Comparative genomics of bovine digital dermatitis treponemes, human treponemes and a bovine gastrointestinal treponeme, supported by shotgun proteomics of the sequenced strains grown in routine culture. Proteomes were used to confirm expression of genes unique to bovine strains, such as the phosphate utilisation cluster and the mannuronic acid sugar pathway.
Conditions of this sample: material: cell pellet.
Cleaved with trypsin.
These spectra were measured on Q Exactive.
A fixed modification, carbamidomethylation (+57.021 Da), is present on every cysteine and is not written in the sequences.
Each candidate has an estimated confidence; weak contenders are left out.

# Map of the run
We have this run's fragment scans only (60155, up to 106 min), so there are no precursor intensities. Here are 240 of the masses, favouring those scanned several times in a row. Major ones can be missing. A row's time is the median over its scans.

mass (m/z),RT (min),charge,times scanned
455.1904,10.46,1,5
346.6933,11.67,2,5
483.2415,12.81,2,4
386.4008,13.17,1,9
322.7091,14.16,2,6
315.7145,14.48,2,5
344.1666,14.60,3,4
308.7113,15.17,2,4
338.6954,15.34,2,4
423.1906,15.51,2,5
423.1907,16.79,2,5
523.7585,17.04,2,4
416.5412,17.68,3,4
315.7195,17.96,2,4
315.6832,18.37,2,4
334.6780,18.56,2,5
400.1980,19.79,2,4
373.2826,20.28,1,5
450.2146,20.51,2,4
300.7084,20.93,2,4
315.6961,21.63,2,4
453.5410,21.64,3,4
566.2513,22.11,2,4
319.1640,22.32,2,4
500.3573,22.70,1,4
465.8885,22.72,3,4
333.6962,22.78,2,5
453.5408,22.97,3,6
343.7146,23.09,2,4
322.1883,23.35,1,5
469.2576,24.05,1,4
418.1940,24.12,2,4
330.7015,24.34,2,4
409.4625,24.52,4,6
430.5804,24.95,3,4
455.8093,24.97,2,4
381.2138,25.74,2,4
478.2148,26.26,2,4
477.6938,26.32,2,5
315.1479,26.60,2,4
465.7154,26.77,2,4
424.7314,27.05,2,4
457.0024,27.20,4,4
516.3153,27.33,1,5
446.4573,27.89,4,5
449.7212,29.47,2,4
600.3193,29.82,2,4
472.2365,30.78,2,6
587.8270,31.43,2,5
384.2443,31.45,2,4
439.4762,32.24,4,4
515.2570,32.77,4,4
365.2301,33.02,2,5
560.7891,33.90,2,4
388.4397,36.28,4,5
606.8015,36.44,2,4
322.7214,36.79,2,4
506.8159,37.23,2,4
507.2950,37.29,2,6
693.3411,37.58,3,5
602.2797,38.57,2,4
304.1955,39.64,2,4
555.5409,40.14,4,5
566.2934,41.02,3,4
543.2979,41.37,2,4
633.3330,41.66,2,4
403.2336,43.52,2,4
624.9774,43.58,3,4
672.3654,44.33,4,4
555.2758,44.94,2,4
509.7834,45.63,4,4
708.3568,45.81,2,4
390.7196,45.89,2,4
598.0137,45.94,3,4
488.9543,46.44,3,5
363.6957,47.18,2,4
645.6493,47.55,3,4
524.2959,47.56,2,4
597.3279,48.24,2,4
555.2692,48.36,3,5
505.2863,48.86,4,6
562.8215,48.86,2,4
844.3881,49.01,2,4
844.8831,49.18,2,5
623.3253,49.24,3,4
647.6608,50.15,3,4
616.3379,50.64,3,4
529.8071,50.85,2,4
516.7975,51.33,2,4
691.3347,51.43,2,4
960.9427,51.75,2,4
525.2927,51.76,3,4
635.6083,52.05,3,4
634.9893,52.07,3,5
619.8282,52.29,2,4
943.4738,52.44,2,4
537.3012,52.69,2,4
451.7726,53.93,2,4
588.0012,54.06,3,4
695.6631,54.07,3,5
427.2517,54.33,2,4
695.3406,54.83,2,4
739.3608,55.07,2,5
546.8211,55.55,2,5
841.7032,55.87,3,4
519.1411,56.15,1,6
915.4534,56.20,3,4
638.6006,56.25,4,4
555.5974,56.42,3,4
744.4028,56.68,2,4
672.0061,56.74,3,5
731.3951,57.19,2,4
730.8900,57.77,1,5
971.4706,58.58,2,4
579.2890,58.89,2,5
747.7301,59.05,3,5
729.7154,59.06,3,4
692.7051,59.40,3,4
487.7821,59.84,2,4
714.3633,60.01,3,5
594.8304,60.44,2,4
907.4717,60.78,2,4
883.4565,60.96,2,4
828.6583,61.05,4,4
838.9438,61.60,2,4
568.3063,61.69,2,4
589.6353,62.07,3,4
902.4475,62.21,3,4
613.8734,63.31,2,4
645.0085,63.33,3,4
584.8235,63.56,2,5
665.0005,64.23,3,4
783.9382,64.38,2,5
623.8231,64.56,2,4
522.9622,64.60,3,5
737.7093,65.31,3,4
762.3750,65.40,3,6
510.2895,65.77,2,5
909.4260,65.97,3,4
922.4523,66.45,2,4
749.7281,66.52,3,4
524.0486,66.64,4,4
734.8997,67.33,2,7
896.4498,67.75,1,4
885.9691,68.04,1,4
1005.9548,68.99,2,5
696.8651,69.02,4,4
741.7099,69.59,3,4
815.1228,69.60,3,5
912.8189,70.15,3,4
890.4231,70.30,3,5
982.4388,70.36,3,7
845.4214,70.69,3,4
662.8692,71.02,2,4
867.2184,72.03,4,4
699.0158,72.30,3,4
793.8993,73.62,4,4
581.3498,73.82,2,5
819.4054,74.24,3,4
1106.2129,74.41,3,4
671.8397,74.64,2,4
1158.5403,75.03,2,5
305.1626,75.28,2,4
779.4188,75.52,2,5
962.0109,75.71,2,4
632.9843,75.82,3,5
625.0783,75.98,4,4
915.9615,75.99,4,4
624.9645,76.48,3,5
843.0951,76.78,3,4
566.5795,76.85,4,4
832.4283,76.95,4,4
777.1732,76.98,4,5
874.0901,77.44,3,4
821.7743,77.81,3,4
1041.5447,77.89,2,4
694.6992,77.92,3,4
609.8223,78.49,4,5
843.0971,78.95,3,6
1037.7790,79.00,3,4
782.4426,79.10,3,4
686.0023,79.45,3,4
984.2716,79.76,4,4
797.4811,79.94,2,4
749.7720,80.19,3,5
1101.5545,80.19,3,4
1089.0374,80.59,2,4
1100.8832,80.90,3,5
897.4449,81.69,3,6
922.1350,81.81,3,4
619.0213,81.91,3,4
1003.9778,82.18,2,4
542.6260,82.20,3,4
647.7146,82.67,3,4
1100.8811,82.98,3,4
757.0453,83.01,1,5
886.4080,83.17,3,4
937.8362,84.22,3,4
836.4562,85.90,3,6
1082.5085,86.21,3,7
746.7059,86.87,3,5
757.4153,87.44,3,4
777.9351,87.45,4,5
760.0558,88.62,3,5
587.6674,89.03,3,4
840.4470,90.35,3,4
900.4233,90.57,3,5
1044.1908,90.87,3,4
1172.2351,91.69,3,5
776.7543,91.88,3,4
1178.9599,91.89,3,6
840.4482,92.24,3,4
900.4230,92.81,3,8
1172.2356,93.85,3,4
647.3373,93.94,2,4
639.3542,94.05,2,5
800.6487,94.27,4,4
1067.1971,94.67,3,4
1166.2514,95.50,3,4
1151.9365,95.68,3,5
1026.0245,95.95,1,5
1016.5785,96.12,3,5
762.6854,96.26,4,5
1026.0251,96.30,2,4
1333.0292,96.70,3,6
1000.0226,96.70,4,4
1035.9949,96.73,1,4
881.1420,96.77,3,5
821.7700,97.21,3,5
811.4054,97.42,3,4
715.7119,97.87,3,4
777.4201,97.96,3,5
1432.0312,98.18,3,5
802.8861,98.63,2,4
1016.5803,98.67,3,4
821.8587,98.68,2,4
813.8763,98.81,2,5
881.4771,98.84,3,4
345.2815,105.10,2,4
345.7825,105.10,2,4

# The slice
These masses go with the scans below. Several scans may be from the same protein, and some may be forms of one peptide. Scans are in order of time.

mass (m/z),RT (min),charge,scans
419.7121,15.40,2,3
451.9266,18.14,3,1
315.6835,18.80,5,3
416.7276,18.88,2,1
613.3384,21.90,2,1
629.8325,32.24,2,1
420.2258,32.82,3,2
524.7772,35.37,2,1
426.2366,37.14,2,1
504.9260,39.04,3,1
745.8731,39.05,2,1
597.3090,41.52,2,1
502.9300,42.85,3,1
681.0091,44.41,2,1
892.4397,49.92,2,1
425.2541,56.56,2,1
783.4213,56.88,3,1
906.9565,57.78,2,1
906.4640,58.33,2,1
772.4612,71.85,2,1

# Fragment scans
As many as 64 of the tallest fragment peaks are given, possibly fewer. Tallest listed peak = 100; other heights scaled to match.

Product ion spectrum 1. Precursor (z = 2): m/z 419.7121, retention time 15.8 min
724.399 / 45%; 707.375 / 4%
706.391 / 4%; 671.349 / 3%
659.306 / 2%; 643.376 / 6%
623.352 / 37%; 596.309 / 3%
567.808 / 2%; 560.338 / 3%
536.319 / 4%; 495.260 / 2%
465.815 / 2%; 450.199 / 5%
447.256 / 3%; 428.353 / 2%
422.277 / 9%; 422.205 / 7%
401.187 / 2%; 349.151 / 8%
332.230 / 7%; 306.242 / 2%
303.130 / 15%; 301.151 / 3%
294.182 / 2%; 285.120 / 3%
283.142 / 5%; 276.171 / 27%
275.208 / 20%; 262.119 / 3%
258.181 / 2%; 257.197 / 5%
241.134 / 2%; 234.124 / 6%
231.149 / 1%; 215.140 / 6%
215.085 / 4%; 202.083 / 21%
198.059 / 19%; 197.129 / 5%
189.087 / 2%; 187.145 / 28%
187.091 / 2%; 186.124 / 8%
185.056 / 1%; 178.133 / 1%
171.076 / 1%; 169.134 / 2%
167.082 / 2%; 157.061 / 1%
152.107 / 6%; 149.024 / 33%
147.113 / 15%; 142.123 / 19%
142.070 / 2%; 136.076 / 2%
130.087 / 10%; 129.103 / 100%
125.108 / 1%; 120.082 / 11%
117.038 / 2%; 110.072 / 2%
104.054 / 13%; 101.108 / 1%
Ions assigned: y1 +K (147.113), y2 +K (275.208), y3 +G (332.230), y4 +D (447.256), y5 +L (560.338), y6 +M(+15.99) (707.375), y1-18 (129.103), y1-17 (130.087), y2-18 (257.197), y2-17 (258.181), y6-64 (643.376), b2-64 (215.085), imm(K) (101.108), imm(M) (104.054)
Sequences that fit: {"MM(+15.99)LDGKK": 0.70, "M(+15.99)MLDGKK": 0.20}
Likely interfering peptide: ITSNFKK, 2+, precursor 419.25. Ions: b2 (215.140), y3 (422.277), y4 (536.319), y5 (623.352), y6 (724.399)

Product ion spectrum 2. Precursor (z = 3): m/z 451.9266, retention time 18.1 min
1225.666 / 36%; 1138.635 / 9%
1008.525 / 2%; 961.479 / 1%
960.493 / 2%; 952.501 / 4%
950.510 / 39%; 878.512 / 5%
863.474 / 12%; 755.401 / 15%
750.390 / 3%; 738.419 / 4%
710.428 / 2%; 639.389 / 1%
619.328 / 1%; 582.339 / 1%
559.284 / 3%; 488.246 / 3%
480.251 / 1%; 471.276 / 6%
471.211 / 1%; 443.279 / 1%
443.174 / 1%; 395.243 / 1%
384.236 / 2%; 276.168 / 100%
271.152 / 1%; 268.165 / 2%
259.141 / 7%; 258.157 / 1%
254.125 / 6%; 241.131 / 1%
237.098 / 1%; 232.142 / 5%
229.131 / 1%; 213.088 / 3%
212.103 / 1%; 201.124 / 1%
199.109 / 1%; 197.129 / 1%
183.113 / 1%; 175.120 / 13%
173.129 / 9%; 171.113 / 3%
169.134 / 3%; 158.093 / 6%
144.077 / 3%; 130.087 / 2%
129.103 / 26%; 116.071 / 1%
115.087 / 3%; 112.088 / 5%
Ions assigned: y1 +R (175.120), y2 +T (276.168), y4 +PD (488.246), y5 +A (559.284), y7 +PV (755.401), y10 +INR (1138.635), y11 +S (1225.666), y1-17 (158.093), y2-18 (258.157), y2-17 (259.141), y4-17 (471.211), y9-17 (1008.525), b2-17 (199.109), b5-17 (582.339), int PV-28 (169.134), int VA (171.113), int SI-28 (173.129), int SI-18 (183.113), int PV (197.129), int SI (201.124), int PD (213.088), int PVA (268.165), int NR (271.152), int INR (384.236), imm(R-17) (112.088)
Sequences that fit: {"KSINRPVAPDTR": 0.99}

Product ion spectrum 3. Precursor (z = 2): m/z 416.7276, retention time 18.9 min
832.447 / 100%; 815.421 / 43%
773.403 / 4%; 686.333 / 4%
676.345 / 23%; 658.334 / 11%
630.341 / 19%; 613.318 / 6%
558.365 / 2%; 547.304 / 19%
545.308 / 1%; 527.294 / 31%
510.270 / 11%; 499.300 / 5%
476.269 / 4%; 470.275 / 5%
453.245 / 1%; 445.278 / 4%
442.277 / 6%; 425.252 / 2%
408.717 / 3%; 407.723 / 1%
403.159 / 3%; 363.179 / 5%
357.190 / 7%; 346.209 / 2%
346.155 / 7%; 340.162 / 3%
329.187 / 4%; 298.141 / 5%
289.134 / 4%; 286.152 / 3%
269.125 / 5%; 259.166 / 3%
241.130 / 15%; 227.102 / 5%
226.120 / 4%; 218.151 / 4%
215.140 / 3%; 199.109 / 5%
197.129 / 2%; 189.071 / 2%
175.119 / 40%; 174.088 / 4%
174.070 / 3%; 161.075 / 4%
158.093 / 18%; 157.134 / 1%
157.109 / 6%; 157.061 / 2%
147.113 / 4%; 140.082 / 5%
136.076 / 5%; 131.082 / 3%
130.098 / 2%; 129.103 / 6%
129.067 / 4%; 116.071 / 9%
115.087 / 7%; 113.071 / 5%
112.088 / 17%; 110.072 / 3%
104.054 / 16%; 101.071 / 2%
Ions assigned: y1 +R (175.119), y3 +GM (363.179), y4 +L (476.269), y5 +A (547.304), y6 +E (676.345), b2 +RE (286.152), b3 +A (357.190), b4 +L (470.275), b5 +G (527.294), b6 +M (658.334), y1-18 (157.109), y1-17 (158.093), y2-17 (289.134), y3-17 (346.155), b2-17 (269.125), b3-17 (340.162), b4-17 (453.245), b5-17 (510.270), a4 (442.277), a5 (499.300), a6 (630.341), prec-18^2+ (407.723), prec (832.447), imm(M) (104.054), imm(R-17) (112.088)
Sequences that fit: {"REALGMR": 0.99}

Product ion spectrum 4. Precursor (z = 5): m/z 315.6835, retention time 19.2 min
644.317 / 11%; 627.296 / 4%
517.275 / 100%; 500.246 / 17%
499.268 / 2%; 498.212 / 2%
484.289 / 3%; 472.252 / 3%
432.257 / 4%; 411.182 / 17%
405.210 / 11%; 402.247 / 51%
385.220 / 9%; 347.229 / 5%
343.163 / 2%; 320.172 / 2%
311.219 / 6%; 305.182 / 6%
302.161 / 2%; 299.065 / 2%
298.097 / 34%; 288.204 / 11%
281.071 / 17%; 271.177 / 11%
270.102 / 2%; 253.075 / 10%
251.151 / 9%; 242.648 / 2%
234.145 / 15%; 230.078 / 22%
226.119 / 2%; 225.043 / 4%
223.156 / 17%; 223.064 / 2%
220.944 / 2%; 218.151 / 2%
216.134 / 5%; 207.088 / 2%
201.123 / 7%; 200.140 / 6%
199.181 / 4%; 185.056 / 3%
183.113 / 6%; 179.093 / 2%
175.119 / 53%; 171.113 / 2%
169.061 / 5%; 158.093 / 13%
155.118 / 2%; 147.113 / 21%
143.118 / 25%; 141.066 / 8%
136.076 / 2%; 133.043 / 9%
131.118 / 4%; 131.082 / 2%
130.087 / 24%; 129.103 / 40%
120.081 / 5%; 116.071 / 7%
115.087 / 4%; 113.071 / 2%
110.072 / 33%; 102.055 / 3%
Ions assigned: none made
Sequences that fit: not identified

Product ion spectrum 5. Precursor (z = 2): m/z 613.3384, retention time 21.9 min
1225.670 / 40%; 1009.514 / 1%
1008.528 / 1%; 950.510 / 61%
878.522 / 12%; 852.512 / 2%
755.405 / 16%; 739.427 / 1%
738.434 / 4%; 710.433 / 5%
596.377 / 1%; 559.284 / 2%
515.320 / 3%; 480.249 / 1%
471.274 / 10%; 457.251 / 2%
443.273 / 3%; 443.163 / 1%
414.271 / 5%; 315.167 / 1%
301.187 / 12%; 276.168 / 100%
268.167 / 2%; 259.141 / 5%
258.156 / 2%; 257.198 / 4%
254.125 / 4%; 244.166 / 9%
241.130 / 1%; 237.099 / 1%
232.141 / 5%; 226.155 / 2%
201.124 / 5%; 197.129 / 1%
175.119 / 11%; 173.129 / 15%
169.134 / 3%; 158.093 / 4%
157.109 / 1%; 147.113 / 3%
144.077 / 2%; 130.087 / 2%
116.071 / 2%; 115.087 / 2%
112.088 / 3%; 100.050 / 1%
Compared with scan 2, this peptide measures about 128.10 Da lighter. The peaks in common include that scan's y1, y2, y5 and y7.
Ions assigned: y1 +R (175.119), y2 +T (276.168), y5 +APD (559.284), y7 +PV (755.405), b2 +SI (201.124), b3 +N (315.167), b4 +R (471.274), b7 +PVA (738.434), b9 +PD (950.510), y1-18 (157.109), y1-17 (158.093), y2-18 (258.156), y2-17 (259.141), y9-17 (1008.528), a2 (173.129), a4 (443.273), a7 (710.433), prec (1225.670), int PV-28 (169.134), int PV (197.129), int PVA (268.167), int PVAPD (480.249), imm(R-17) (112.088)
Sequences that fit: {"SINRPVAPDTR": 0.99}

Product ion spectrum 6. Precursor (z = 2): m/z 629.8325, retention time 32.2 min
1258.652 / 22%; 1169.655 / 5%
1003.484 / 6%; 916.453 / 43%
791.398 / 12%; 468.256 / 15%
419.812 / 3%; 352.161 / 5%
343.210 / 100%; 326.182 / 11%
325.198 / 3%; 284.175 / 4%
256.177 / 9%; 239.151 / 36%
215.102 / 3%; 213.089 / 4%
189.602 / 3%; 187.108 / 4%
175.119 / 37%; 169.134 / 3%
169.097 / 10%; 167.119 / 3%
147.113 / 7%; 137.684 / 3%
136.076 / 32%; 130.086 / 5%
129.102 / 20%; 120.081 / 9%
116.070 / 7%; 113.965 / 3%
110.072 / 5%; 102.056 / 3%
Ions assigned: y1 +R (175.119), y3 +PA (343.210), y7 (791.398), y9 +PD (1003.484), b2 +VR (256.177), b4 +PD (468.256), b8 (916.453), y3-18 (325.198), y3-17 (326.182), b2-17 (239.151), prec (1258.652), int PA (169.097), int PD (213.089), imm(Y) (136.076)
Sequences that fit: {"VRPDGYLDPAR": 0.90}

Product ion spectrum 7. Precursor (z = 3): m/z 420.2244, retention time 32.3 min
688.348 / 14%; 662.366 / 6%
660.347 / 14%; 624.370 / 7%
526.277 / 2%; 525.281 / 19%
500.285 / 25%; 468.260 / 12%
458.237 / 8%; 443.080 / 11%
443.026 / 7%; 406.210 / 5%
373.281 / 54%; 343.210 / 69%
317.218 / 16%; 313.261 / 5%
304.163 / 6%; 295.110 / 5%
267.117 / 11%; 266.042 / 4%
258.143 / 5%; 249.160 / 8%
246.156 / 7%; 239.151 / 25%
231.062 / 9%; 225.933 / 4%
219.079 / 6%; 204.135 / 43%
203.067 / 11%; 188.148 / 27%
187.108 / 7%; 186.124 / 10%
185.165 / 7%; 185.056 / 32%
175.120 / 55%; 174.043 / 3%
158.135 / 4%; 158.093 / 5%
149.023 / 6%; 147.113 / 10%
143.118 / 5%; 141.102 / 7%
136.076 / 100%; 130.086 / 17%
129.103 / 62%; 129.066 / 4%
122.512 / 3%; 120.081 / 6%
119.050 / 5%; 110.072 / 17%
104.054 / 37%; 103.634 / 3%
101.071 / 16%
The same neutral mass as scan 6, in a different charge state and at about the same time. Shared peaks include scan 6's b4, y1 and y3.
Ions assigned: y1 +R (175.120), y2 +A (246.156), y3 +P (343.210), y4 +D (458.237), b4 (468.260), b5 +G (525.281), b6 +Y (688.348), y1-17 (158.093), b2-17 (239.151), b2-17^2+ (120.081), a6 (660.347), imm(Y) (136.076)
Sequences that fit: {"VRPDGYLDPAR": 0.99}

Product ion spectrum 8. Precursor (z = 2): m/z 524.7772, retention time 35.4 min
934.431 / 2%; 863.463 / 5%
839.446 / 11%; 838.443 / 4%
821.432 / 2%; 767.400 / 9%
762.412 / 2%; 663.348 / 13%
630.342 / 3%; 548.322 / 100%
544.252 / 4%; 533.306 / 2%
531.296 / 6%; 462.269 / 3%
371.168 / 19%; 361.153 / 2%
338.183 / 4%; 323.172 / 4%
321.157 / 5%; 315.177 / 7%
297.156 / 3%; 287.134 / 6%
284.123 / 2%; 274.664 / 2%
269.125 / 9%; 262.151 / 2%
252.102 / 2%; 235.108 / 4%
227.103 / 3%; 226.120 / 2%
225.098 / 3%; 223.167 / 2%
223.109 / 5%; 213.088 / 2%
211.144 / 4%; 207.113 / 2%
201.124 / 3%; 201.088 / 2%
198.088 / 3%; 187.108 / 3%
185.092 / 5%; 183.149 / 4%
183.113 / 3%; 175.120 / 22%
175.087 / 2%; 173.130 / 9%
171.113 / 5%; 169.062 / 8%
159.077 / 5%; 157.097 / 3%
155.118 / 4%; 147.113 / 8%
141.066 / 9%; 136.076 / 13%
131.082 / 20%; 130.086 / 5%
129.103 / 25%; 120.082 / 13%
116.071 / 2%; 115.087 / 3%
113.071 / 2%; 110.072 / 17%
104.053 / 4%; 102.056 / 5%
Ions assigned: y1 +R (175.120), y2 +Y (338.183), y4 +PL (548.322), y4^2+ (274.664), y5 +D (663.348), y6 +V (762.412), y7 +T (863.463), b3 +ANT (287.134), y2-17 (321.157), y4-17 (531.296), y5-18^2+ (323.172), b2-17 (169.062), b3-18 (269.125), int TV-28 (173.130), int TV-18 (183.113), int PL-28 (183.149), int DP-28 (185.092), int TV (201.124), int PL (211.144), int DP (213.088), imm(Y) (136.076)
Sequences that fit: {"ANTVDPLYR": 0.99}

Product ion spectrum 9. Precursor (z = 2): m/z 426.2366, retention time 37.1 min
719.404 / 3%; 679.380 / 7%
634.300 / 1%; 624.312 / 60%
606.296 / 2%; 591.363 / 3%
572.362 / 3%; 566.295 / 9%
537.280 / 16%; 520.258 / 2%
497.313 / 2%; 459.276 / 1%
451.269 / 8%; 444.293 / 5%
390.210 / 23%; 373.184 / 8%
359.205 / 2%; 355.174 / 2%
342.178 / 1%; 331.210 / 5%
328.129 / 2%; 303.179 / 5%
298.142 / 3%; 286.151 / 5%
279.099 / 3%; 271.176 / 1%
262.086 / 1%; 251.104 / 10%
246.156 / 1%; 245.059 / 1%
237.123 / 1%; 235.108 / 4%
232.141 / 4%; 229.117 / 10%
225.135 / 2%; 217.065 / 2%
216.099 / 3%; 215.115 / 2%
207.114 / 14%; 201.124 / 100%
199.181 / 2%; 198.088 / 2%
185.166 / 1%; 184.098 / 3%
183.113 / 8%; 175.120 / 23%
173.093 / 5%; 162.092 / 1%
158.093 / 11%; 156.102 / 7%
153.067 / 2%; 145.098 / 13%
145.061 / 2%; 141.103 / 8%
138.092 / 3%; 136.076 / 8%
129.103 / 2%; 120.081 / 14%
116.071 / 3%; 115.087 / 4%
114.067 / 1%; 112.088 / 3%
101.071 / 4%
Ions assigned: y1 +R (175.120), y3 +YI (451.269), y4 +D (566.295), y5 +I (679.380), b2 +TA (173.093), y1-17 (158.093), y2-17 (271.176), a2 (145.098), imm(R-17) (112.088), imm(Y) (136.076)
Sequences that fit: {"TAIDYIR": 0.98}
Likely interfering peptide: DLSFSGAR, 2+, precursor 426.72. Ions: b2 (229.117), y2 (246.156), y3 (303.179), y4 (390.210), y5 (537.280), y6 (624.312)

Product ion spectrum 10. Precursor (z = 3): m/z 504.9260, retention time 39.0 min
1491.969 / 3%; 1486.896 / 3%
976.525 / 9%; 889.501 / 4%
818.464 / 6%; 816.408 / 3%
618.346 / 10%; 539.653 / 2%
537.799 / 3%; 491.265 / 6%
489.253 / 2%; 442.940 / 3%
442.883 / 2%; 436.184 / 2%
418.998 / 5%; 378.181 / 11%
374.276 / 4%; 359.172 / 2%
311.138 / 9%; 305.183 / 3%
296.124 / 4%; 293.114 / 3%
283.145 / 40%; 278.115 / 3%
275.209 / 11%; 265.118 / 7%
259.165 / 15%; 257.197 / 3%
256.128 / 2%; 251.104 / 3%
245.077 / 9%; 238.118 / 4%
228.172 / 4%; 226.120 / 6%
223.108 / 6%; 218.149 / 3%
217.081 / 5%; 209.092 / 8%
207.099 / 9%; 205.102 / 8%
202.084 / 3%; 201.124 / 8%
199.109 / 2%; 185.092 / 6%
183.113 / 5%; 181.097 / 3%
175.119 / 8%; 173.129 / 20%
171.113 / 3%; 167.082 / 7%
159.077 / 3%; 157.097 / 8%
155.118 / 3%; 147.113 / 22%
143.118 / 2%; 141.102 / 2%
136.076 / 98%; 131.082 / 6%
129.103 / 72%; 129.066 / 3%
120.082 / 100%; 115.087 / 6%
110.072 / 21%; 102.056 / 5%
Ions assigned: y1 +K (147.113), y2 +K (275.209), y3 +V (374.276), y5 +DE (618.346), y7 +SL (818.464), y8 +A (889.501), y9 +S (976.525), b2 +FY (311.138), y1-18 (129.103), y2-18 (257.197), a2 (283.145), int SA-28 (131.082), int PS-28 (157.097), int SA (159.077), int PS-18 (167.082), int SL-28 (173.129), int SL-18 (183.113), int PS (185.092), int SL (201.124), int DE-28 (217.081), int VK (228.172), int PSA-18 (238.118), int DE (245.077), int PSA (256.128), int YE-28 (265.118), int YE (293.114), imm(E) (102.056), imm(F) (120.082), imm(Y) (136.076)
Sequences that fit: {"FYEPSASLDEVKK": 0.99}

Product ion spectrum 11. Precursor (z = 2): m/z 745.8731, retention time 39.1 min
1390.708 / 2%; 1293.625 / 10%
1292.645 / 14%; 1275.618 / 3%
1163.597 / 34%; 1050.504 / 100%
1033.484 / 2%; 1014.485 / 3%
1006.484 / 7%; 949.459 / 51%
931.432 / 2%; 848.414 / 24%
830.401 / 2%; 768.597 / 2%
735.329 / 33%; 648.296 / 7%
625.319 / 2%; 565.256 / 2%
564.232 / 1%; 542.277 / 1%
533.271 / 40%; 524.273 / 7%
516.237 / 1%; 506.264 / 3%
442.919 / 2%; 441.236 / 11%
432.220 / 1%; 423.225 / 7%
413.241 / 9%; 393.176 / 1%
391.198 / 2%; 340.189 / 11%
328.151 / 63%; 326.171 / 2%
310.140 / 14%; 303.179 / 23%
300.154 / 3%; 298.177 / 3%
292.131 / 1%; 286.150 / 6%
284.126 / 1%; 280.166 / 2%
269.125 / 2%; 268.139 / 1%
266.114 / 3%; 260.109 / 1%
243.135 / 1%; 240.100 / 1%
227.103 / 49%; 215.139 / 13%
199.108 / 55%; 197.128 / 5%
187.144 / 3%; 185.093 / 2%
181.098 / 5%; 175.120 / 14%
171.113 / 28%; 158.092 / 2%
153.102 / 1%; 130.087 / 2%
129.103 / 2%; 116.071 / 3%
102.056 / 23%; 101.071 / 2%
Ions assigned: y1 +R (175.120), y2 +Q (303.179), y3 +E (432.220), y4 +T (533.271), y5 +D (648.296), y6 +S (735.329), y7 +L (848.414), y8 +T (949.459), y9 +T (1050.504), y10 +I (1163.597), y11 +E (1292.645), b2 +TP (199.108), b3 +E (328.151), b4 +I (441.236), b5 +T (542.277), y1-17 (158.092), y2-17 (286.150), y4-17 (516.237), y7-18 (830.401), y9-17 (1033.484), y11-17 (1275.618), b2-18 (181.098), b3-18 (310.140), b4-18 (423.225), b5-18 (524.273), b6-18 (625.319), a2 (171.113), a3 (300.154), a4 (413.241), int IT-28 (187.144), int IT-18 (197.128), int IT (215.139), int PE (227.103), int EI (243.135), int PEI (340.189), imm(Q) (101.071), imm(E) (102.056)
Sequences that fit: {"TPEITTLSDTEQR": 0.99}

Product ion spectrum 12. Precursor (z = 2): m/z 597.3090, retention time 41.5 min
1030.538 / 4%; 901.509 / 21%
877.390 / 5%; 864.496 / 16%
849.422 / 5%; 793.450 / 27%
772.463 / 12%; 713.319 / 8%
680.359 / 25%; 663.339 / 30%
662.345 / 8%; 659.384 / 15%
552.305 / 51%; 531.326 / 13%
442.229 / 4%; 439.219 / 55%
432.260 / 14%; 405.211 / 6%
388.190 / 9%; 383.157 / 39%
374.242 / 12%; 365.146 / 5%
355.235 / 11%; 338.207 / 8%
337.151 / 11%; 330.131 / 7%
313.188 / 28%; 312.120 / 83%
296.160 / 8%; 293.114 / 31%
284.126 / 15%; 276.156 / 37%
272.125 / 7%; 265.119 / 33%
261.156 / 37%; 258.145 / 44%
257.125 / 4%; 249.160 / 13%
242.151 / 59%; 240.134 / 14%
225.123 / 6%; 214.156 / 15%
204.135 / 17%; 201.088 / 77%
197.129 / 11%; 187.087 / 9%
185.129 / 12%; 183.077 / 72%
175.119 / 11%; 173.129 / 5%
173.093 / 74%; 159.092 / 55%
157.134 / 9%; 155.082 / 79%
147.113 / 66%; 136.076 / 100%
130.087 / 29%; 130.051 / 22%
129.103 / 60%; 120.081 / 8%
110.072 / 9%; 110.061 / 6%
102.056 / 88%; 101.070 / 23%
Ions assigned: y1 +K (147.113), y2 +E (276.156), y3 +Y (439.219), y4 +L (552.305), y5 +Q (680.359), y6 +L (793.450), b2 +EA (201.088), b3 +E (330.131), y1-18 (129.103), y1-17 (130.087), y2-18 (258.145), y5-17 (663.339), b2-18 (183.077), b3-18 (312.120), b4-18 (383.157), a1 (102.056), a2 (173.093), int AL-28 (157.134), int AL (185.129), int LQ-28 (214.156), int LQ (242.151), int YE-28 (265.119), int AEA (272.125), int YE (293.114), int ALQ (313.188), int LQL (355.235), int QLY (405.211), int EALQ (442.229), imm(Q) (101.070), imm(Y) (136.076)
Sequences that fit: {"EAEALQLYEK": 0.99}

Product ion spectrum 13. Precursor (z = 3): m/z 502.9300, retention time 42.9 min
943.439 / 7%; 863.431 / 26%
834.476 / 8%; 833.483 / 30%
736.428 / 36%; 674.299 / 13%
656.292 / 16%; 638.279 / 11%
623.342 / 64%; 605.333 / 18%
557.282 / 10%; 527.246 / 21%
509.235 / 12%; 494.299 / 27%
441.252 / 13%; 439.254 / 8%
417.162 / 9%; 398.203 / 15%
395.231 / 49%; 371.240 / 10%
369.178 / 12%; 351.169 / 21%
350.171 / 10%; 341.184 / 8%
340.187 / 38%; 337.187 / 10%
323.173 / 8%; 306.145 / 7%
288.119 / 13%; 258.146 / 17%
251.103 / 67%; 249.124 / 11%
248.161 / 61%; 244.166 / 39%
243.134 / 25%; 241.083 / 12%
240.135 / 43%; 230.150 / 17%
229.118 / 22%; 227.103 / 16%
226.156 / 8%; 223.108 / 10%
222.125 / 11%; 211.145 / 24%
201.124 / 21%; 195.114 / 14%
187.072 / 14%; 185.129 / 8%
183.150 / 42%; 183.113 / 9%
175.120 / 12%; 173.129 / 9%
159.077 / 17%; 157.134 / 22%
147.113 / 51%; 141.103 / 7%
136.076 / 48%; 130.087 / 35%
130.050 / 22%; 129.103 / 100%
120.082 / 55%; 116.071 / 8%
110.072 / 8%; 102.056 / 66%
Ions assigned: y1 +K (147.113), y2 +T (248.161), y3 +F (395.231), y4 +V (494.299), y5 +E (623.342), y6 +L (736.428), y7 +P (833.483), b2 +EK (258.146), b6 (674.299), y1-18 (129.103), y1-17 (130.087), y2-17^2+ (116.071), y5-18 (605.333), b2-18 (240.135), b3-18 (341.184), b4-18 (398.203), b5-18 (527.246), b6-18 (656.292), a1 (102.056), a2 (230.150), int TG (159.077), int PL-28 (183.150), int GE (187.072), int EV-28 (201.124), int PL (211.145), int EP (227.103), int EV (229.118), int LE (243.134), int FT (249.124), int TGE (288.119), int EPL (340.187), int TGEE (417.162), int PLEV (439.254), imm(F) (120.082)
Sequences that fit: {"EKTGEEPLEVFTK": 0.99}

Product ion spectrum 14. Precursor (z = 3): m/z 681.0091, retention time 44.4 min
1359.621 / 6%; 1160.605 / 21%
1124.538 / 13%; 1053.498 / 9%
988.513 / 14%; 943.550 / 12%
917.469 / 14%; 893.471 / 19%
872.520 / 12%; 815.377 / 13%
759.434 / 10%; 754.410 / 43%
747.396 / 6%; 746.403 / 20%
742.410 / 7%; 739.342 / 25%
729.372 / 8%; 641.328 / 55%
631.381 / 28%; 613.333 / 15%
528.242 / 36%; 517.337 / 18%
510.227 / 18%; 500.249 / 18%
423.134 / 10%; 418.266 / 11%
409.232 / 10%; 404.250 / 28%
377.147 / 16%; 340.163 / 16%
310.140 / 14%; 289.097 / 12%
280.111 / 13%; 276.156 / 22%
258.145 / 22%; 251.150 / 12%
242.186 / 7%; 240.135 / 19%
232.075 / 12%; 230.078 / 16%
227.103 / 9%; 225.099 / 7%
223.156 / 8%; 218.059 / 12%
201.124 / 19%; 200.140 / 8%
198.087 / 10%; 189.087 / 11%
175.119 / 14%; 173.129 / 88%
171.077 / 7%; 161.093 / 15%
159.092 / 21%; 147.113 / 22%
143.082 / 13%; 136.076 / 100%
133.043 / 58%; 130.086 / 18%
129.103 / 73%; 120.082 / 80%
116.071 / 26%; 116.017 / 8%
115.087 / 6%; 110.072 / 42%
Ions assigned: y1 +K (147.113), y2 +E (276.156), y3 +K (404.250), y4 +I (517.337), y5 +N (631.381), y6 +D (746.403), y7 +F (893.471), y8 +C (1053.498), y9 +A (1124.538), b2 +ST (189.087), b5 +TTH (528.242), b6 +I (641.328), b7 +L (754.410), b8 +Y (917.469), b9 +A (988.513), y1-18 (129.103), y1-17 (130.086), y2-18 (258.145), y6-17 (729.372), b2-18 (171.077), b5-18 (510.227), a2 (161.093), a5 (500.249), a6 (613.333), int HI-28 (223.156), int DN (230.078), int AC (232.075), int IK (242.186), int HI (251.150), int TTH (340.163), int FDN (377.147), int CFD (423.134), imm(H) (110.072), imm(F) (120.082), imm(C(cam)) (133.043), imm(Y) (136.076)
Sequences that fit: {"STTTHILYACFDNIKEK": 0.99}

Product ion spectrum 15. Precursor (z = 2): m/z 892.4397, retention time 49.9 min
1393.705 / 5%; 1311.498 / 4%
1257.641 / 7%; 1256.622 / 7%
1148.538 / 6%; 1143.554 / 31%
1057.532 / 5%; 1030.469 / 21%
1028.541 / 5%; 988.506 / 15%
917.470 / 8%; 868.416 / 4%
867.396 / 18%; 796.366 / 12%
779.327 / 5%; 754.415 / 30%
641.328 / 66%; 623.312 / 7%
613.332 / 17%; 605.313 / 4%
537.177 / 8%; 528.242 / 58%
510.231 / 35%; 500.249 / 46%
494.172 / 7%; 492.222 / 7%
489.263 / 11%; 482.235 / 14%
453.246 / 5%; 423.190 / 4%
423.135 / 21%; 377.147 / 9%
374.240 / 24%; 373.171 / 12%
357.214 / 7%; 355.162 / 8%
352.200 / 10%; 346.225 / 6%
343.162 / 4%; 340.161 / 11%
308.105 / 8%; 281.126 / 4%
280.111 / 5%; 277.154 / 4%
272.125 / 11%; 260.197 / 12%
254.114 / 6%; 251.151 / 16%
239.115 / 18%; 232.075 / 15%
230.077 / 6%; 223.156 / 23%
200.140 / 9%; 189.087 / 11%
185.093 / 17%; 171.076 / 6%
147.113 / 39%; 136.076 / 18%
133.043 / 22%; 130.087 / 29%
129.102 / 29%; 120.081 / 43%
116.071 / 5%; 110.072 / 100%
Compared with scan 14, this peptide measures about 257.14 Da lighter. Shared peaks include that scan's b2, b5, b6, b7, b8, b9 and y1. Moved by the same mass: that scan's y4 to 260.197 (y2 here), y5 to 374.240 (y3 here), y6 to 489.263 (y4 here), y8 to 796.366 (y6 here), y9 to 867.396 (y7 here).
Ions assigned: y1 +K (147.113), y2 +I (260.197), y3 +N (374.240), y4 +D (489.263), y6 +CF (796.366), y7 +A (867.396), y8 +Y (1030.469), y9 +L (1143.554), y10 +I (1256.622), y11 +H (1393.705), b2 +ST (189.087), b5 +TTH (528.242), b6 +I (641.328), b7 +L (754.415), b8 +Y (917.470), b9 +A (988.506), b10 +C (1148.538), y1-18 (129.102), y1-17 (130.087), y3-17 (357.214), y6-17 (779.327), b2-18 (171.076), b3-18 (272.125), b4-18 (373.171), b5-18 (510.231), b6-18 (623.312), a5 (500.249), a6 (613.332), int HI-28 (223.156), int DN (230.077), int AC (232.075), int TH (239.115), int HI (251.151), int LY (277.154), int CF-28 (280.111), int CF (308.105), int TTH (340.161), int DNI (343.162), int THI (352.200), int FDN (377.147), int CFD (423.135), int TTHI (453.246), int ACFD (494.172), int CFDN (537.177), imm(H) (110.072), imm(F) (120.081), imm(C(cam)) (133.043), imm(Y) (136.076)
Sequences that fit: {"STTTHILYACFDNIK": 0.99}

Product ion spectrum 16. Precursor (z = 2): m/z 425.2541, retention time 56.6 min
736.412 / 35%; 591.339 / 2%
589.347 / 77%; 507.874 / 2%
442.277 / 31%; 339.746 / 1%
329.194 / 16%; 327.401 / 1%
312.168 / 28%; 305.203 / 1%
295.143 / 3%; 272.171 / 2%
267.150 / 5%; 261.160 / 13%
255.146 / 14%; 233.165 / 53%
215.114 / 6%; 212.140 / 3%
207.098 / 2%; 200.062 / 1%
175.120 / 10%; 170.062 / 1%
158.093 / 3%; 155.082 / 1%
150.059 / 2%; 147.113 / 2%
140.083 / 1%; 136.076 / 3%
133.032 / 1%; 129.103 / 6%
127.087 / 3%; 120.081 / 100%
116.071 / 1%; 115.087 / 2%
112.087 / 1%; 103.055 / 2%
Ions assigned: y1 +R (175.120), y2 +P (272.171), y3 +G (329.194), y4 +L (442.277), y5 +F (589.347), y6 +F (736.412), b2 +IF (261.160), y1-17 (158.093), y2-17 (255.146), y3-17 (312.168), a2 (233.165), int GP-28 (127.087), int GP (155.082), int FF-28 (267.150), int FF (295.143), imm(R-17) (112.087), imm(F) (120.081)
Sequences that fit: {"IFFLGPR": 0.99}

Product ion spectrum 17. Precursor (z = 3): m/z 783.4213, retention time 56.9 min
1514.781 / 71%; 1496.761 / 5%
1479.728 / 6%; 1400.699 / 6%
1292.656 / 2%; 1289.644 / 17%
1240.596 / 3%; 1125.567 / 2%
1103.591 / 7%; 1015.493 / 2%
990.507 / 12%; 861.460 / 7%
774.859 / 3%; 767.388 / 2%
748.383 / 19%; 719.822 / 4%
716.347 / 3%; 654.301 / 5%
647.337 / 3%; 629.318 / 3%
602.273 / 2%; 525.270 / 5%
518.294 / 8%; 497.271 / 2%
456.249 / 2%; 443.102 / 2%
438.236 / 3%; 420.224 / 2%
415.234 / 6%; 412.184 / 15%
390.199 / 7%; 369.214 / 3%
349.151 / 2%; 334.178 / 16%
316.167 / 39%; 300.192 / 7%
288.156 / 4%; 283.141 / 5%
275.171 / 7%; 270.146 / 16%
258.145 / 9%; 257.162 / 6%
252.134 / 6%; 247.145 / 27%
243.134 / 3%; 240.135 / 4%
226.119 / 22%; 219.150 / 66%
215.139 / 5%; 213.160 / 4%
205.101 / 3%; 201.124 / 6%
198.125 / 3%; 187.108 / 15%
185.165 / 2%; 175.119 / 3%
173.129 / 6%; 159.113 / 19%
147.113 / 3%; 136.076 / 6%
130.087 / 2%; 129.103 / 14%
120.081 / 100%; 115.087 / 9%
Ions assigned: none made
Sequences that fit: no confident match
Seems to contain ions of: FVSVISSLPQGEIEITEKDQK, 3+, precursor 783.09. Ions: y1 (147.113), b2 (247.145), y2 (275.171), b3 (334.178), y3 (390.199), y4 (518.294), y5 (647.337), y6 (748.383), y8 (990.507), y9 (1103.591)

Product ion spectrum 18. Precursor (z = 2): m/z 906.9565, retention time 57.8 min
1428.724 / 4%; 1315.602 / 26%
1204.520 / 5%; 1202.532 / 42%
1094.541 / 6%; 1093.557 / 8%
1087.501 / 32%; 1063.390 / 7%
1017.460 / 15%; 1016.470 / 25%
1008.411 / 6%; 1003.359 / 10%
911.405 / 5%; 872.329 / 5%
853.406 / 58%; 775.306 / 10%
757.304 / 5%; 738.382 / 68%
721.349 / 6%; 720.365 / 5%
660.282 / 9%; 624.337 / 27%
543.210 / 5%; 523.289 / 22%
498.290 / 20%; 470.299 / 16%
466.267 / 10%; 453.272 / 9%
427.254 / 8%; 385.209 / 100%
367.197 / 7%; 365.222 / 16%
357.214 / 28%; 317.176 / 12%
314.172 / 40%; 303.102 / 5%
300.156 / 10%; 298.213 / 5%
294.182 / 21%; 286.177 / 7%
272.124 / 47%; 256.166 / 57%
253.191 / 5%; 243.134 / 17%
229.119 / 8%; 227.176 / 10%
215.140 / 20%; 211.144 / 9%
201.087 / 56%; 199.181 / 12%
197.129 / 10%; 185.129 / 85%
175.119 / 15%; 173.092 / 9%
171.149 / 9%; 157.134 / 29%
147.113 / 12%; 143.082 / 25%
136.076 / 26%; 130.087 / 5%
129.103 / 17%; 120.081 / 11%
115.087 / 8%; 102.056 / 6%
Ions assigned: y1 +K (147.113), y2 +F (294.182), y3 +A (365.222), y4 +T (466.267), y5 +G (523.289), y6 +T (624.337), y7 +N (738.382), y8 +N(+0.98) (853.406), y9 +Y (1016.470), y10 +A (1087.501), y11 +D (1202.532), b2 +LA (185.129), b3 +A (256.166), b4 +E (385.209), b5 +I (498.290), y1-18 (129.103), y1-17 (130.087), y7-18 (720.365), y7-17 (721.349), b4-18 (367.197), a2 (157.134), a4 (357.214), a5 (470.299), int AA-28 (115.087), int AA (143.082), int TA (173.092), int II-28 (199.181), int AE (201.087), int EI-28 (215.140), int II (227.176), int ID (229.119), int EI (243.134), int AAE (272.124), int IDA (300.156), int AEI (314.172), int AEII (427.254), imm(E) (102.056), imm(F) (120.081), imm(Y) (136.076)
Sequences that fit: {"LAAEIIDAYN(+0.98)NTGTAFK": 0.50, "LAAELIDAYN(+0.98)NTGTAFK": 0.50}

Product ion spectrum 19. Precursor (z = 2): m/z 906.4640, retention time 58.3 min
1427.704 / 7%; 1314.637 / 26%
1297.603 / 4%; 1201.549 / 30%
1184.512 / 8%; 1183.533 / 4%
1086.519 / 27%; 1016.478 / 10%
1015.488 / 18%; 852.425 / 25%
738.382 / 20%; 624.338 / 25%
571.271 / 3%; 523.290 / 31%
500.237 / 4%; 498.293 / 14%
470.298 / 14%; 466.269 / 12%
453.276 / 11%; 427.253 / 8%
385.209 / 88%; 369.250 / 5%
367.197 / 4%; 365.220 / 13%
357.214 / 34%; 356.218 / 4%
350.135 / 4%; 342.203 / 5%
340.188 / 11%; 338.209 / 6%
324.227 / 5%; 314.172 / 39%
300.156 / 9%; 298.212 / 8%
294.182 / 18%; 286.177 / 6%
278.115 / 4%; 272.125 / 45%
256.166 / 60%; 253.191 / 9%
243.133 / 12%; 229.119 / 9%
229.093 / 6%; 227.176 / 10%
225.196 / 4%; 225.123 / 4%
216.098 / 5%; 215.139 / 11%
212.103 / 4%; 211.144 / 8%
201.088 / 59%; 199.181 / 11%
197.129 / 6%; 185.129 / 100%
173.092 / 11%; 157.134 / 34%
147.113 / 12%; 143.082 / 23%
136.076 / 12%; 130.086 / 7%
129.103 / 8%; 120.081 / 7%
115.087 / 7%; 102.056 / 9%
Ions assigned: y1 +K (147.113), y2 +F (294.182), y3 +A (365.220), y4 +T (466.269), y5 +G (523.290), y6 +T (624.338), y7 +N (738.382), y8 +N (852.425), y9 +Y (1015.488), y10 +A (1086.519), y11 +D (1201.549), y12 +I (1314.637), b2 +LA (185.129), b3 +A (256.166), b4 +E (385.209), b5 +I (498.293), y1-18 (129.103), y1-17 (130.086), y11-18 (1183.533), y12-17 (1297.603), b4-18 (367.197), a2 (157.134), a4 (357.214), a5 (470.298), int AA-28 (115.087), int AA (143.082), int TA (173.092), int II-28 (199.181), int AE (201.088), int EI-28 (215.139), int NT (216.098), int EI-18 (225.123), int II (227.176), int NN (229.093), int ID (229.119), int EI (243.133), int AAE (272.125), int YN (278.115), int IDA (300.156), int AEI (314.172), int EII-18 (338.209), int IID (342.203), int DAY (350.135), int EII (356.218), int AEII (427.253), imm(E) (102.056), imm(F) (120.081), imm(Y) (136.076)
Sequences that fit: {"LAAEIIDAYNNTGTAFK": 0.95}

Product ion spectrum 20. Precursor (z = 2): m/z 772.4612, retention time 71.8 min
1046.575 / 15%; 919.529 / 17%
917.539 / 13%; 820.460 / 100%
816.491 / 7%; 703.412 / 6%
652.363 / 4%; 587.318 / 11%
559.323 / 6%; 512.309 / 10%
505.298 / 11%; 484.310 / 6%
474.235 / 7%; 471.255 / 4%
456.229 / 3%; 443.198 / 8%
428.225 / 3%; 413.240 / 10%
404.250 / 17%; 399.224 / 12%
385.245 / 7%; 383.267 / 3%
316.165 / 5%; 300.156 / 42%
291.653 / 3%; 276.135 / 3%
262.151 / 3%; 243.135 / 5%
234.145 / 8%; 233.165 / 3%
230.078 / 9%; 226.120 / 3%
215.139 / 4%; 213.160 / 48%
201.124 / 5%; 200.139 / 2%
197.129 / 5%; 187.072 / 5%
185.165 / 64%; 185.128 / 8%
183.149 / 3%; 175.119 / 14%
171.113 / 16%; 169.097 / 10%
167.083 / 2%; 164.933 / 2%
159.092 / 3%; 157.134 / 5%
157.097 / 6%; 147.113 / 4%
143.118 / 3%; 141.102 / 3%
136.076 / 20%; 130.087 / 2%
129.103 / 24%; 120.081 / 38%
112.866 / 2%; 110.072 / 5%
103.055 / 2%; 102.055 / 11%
Ions assigned: y1 +K (147.113), y2 +S (234.145), y4 +GI (404.250), y5 +T (505.298), y6 +F (652.363), y8 +PA (820.460), y9 +V (919.529), b2 +LV (213.160), b4 +LG (383.267), b5 +E (512.309), y1-18 (129.103), y1-17 (130.087), a2 (185.165), a5 (484.310), int PA-28 (141.102), int LG-28 (143.118), int PA (169.097), int LG (171.113), int GE (187.072), int VP (197.129), int IS (201.124), int EI-28 (215.139), int EI (243.135), int LGE (300.156), int PAF (316.165), int VLGE (399.224), int LGEI (413.240), int PAFTG (474.235), int PAFTGI (587.318), imm(E) (102.055), imm(F) (120.081)
Sequences that fit: {"LVLGEIVPAFTGISK": 0.99}

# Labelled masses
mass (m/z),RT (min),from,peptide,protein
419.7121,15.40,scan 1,MM(+15.99)LDGKK (site uncertain),rpsG
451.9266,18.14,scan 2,KSINRPVAPDTR,rpsG
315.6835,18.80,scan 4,no label,-
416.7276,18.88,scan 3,REALGMR,rpsG
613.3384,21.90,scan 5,SINRPVAPDTR,rpsG
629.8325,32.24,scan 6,VRPDGYLDPAR,mtnK
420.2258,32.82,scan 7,VRPDGYLDPAR,mtnK
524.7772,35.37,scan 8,ANTVDPLYR,mtnK
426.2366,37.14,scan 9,TAIDYIR,mtnK
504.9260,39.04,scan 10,FYEPSASLDEVKK,cydC
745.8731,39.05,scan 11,TPEITTLSDTEQR,mtnK
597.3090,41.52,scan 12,EAEALQLYEK,mtnK
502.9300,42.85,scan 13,EKTGEEPLEVFTK,rpsG
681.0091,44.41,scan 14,STTTHILYACFDNIKEK,rpsG
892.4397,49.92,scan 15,STTTHILYACFDNIK,rpsG
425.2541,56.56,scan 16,IFFLGPR,cydC
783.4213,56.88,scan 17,no label,-
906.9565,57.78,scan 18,LAAEIIDAYN(+0.98)NTGTAFK (I or L uncertain),rpsG
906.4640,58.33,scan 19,LAAEIIDAYNNTGTAFK,rpsG
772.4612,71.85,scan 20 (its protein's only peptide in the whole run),LVLGEIVPAFTGISK,Ascorbate-specific PTS system EIIC component (A0A0B7GXV0) (rests on one peptide)

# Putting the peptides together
- Scans 1, 2, 3, 5, 13, 14, 15, 18 and 19: 8 peptides of Small ribosomal subunit protein uS7 (rpsG, A0A0B7GTV5, Treponema phagedenis). These scans cover residues 6-17, 30-64, 96-102 and 120-136 of its 156 residues.
- Scans 6, 7, 8, 9, 11 and 12: 5 peptides of S-methyl-5-thioribose kinase (mtnK, A0A0B7GTS0, Treponema phagedenis). These scans cover residues 11-17, 65-75, 79-88, 311-319 and 353-365 of its 382 residues.
- Scans 10 and 16: 2 peptides of ATP-binding/permease protein CydC (cydC, A0A0B7GZ69, Treponema phagedenis). These scans cover residues 97-103 and 432-444 of its 577 residues.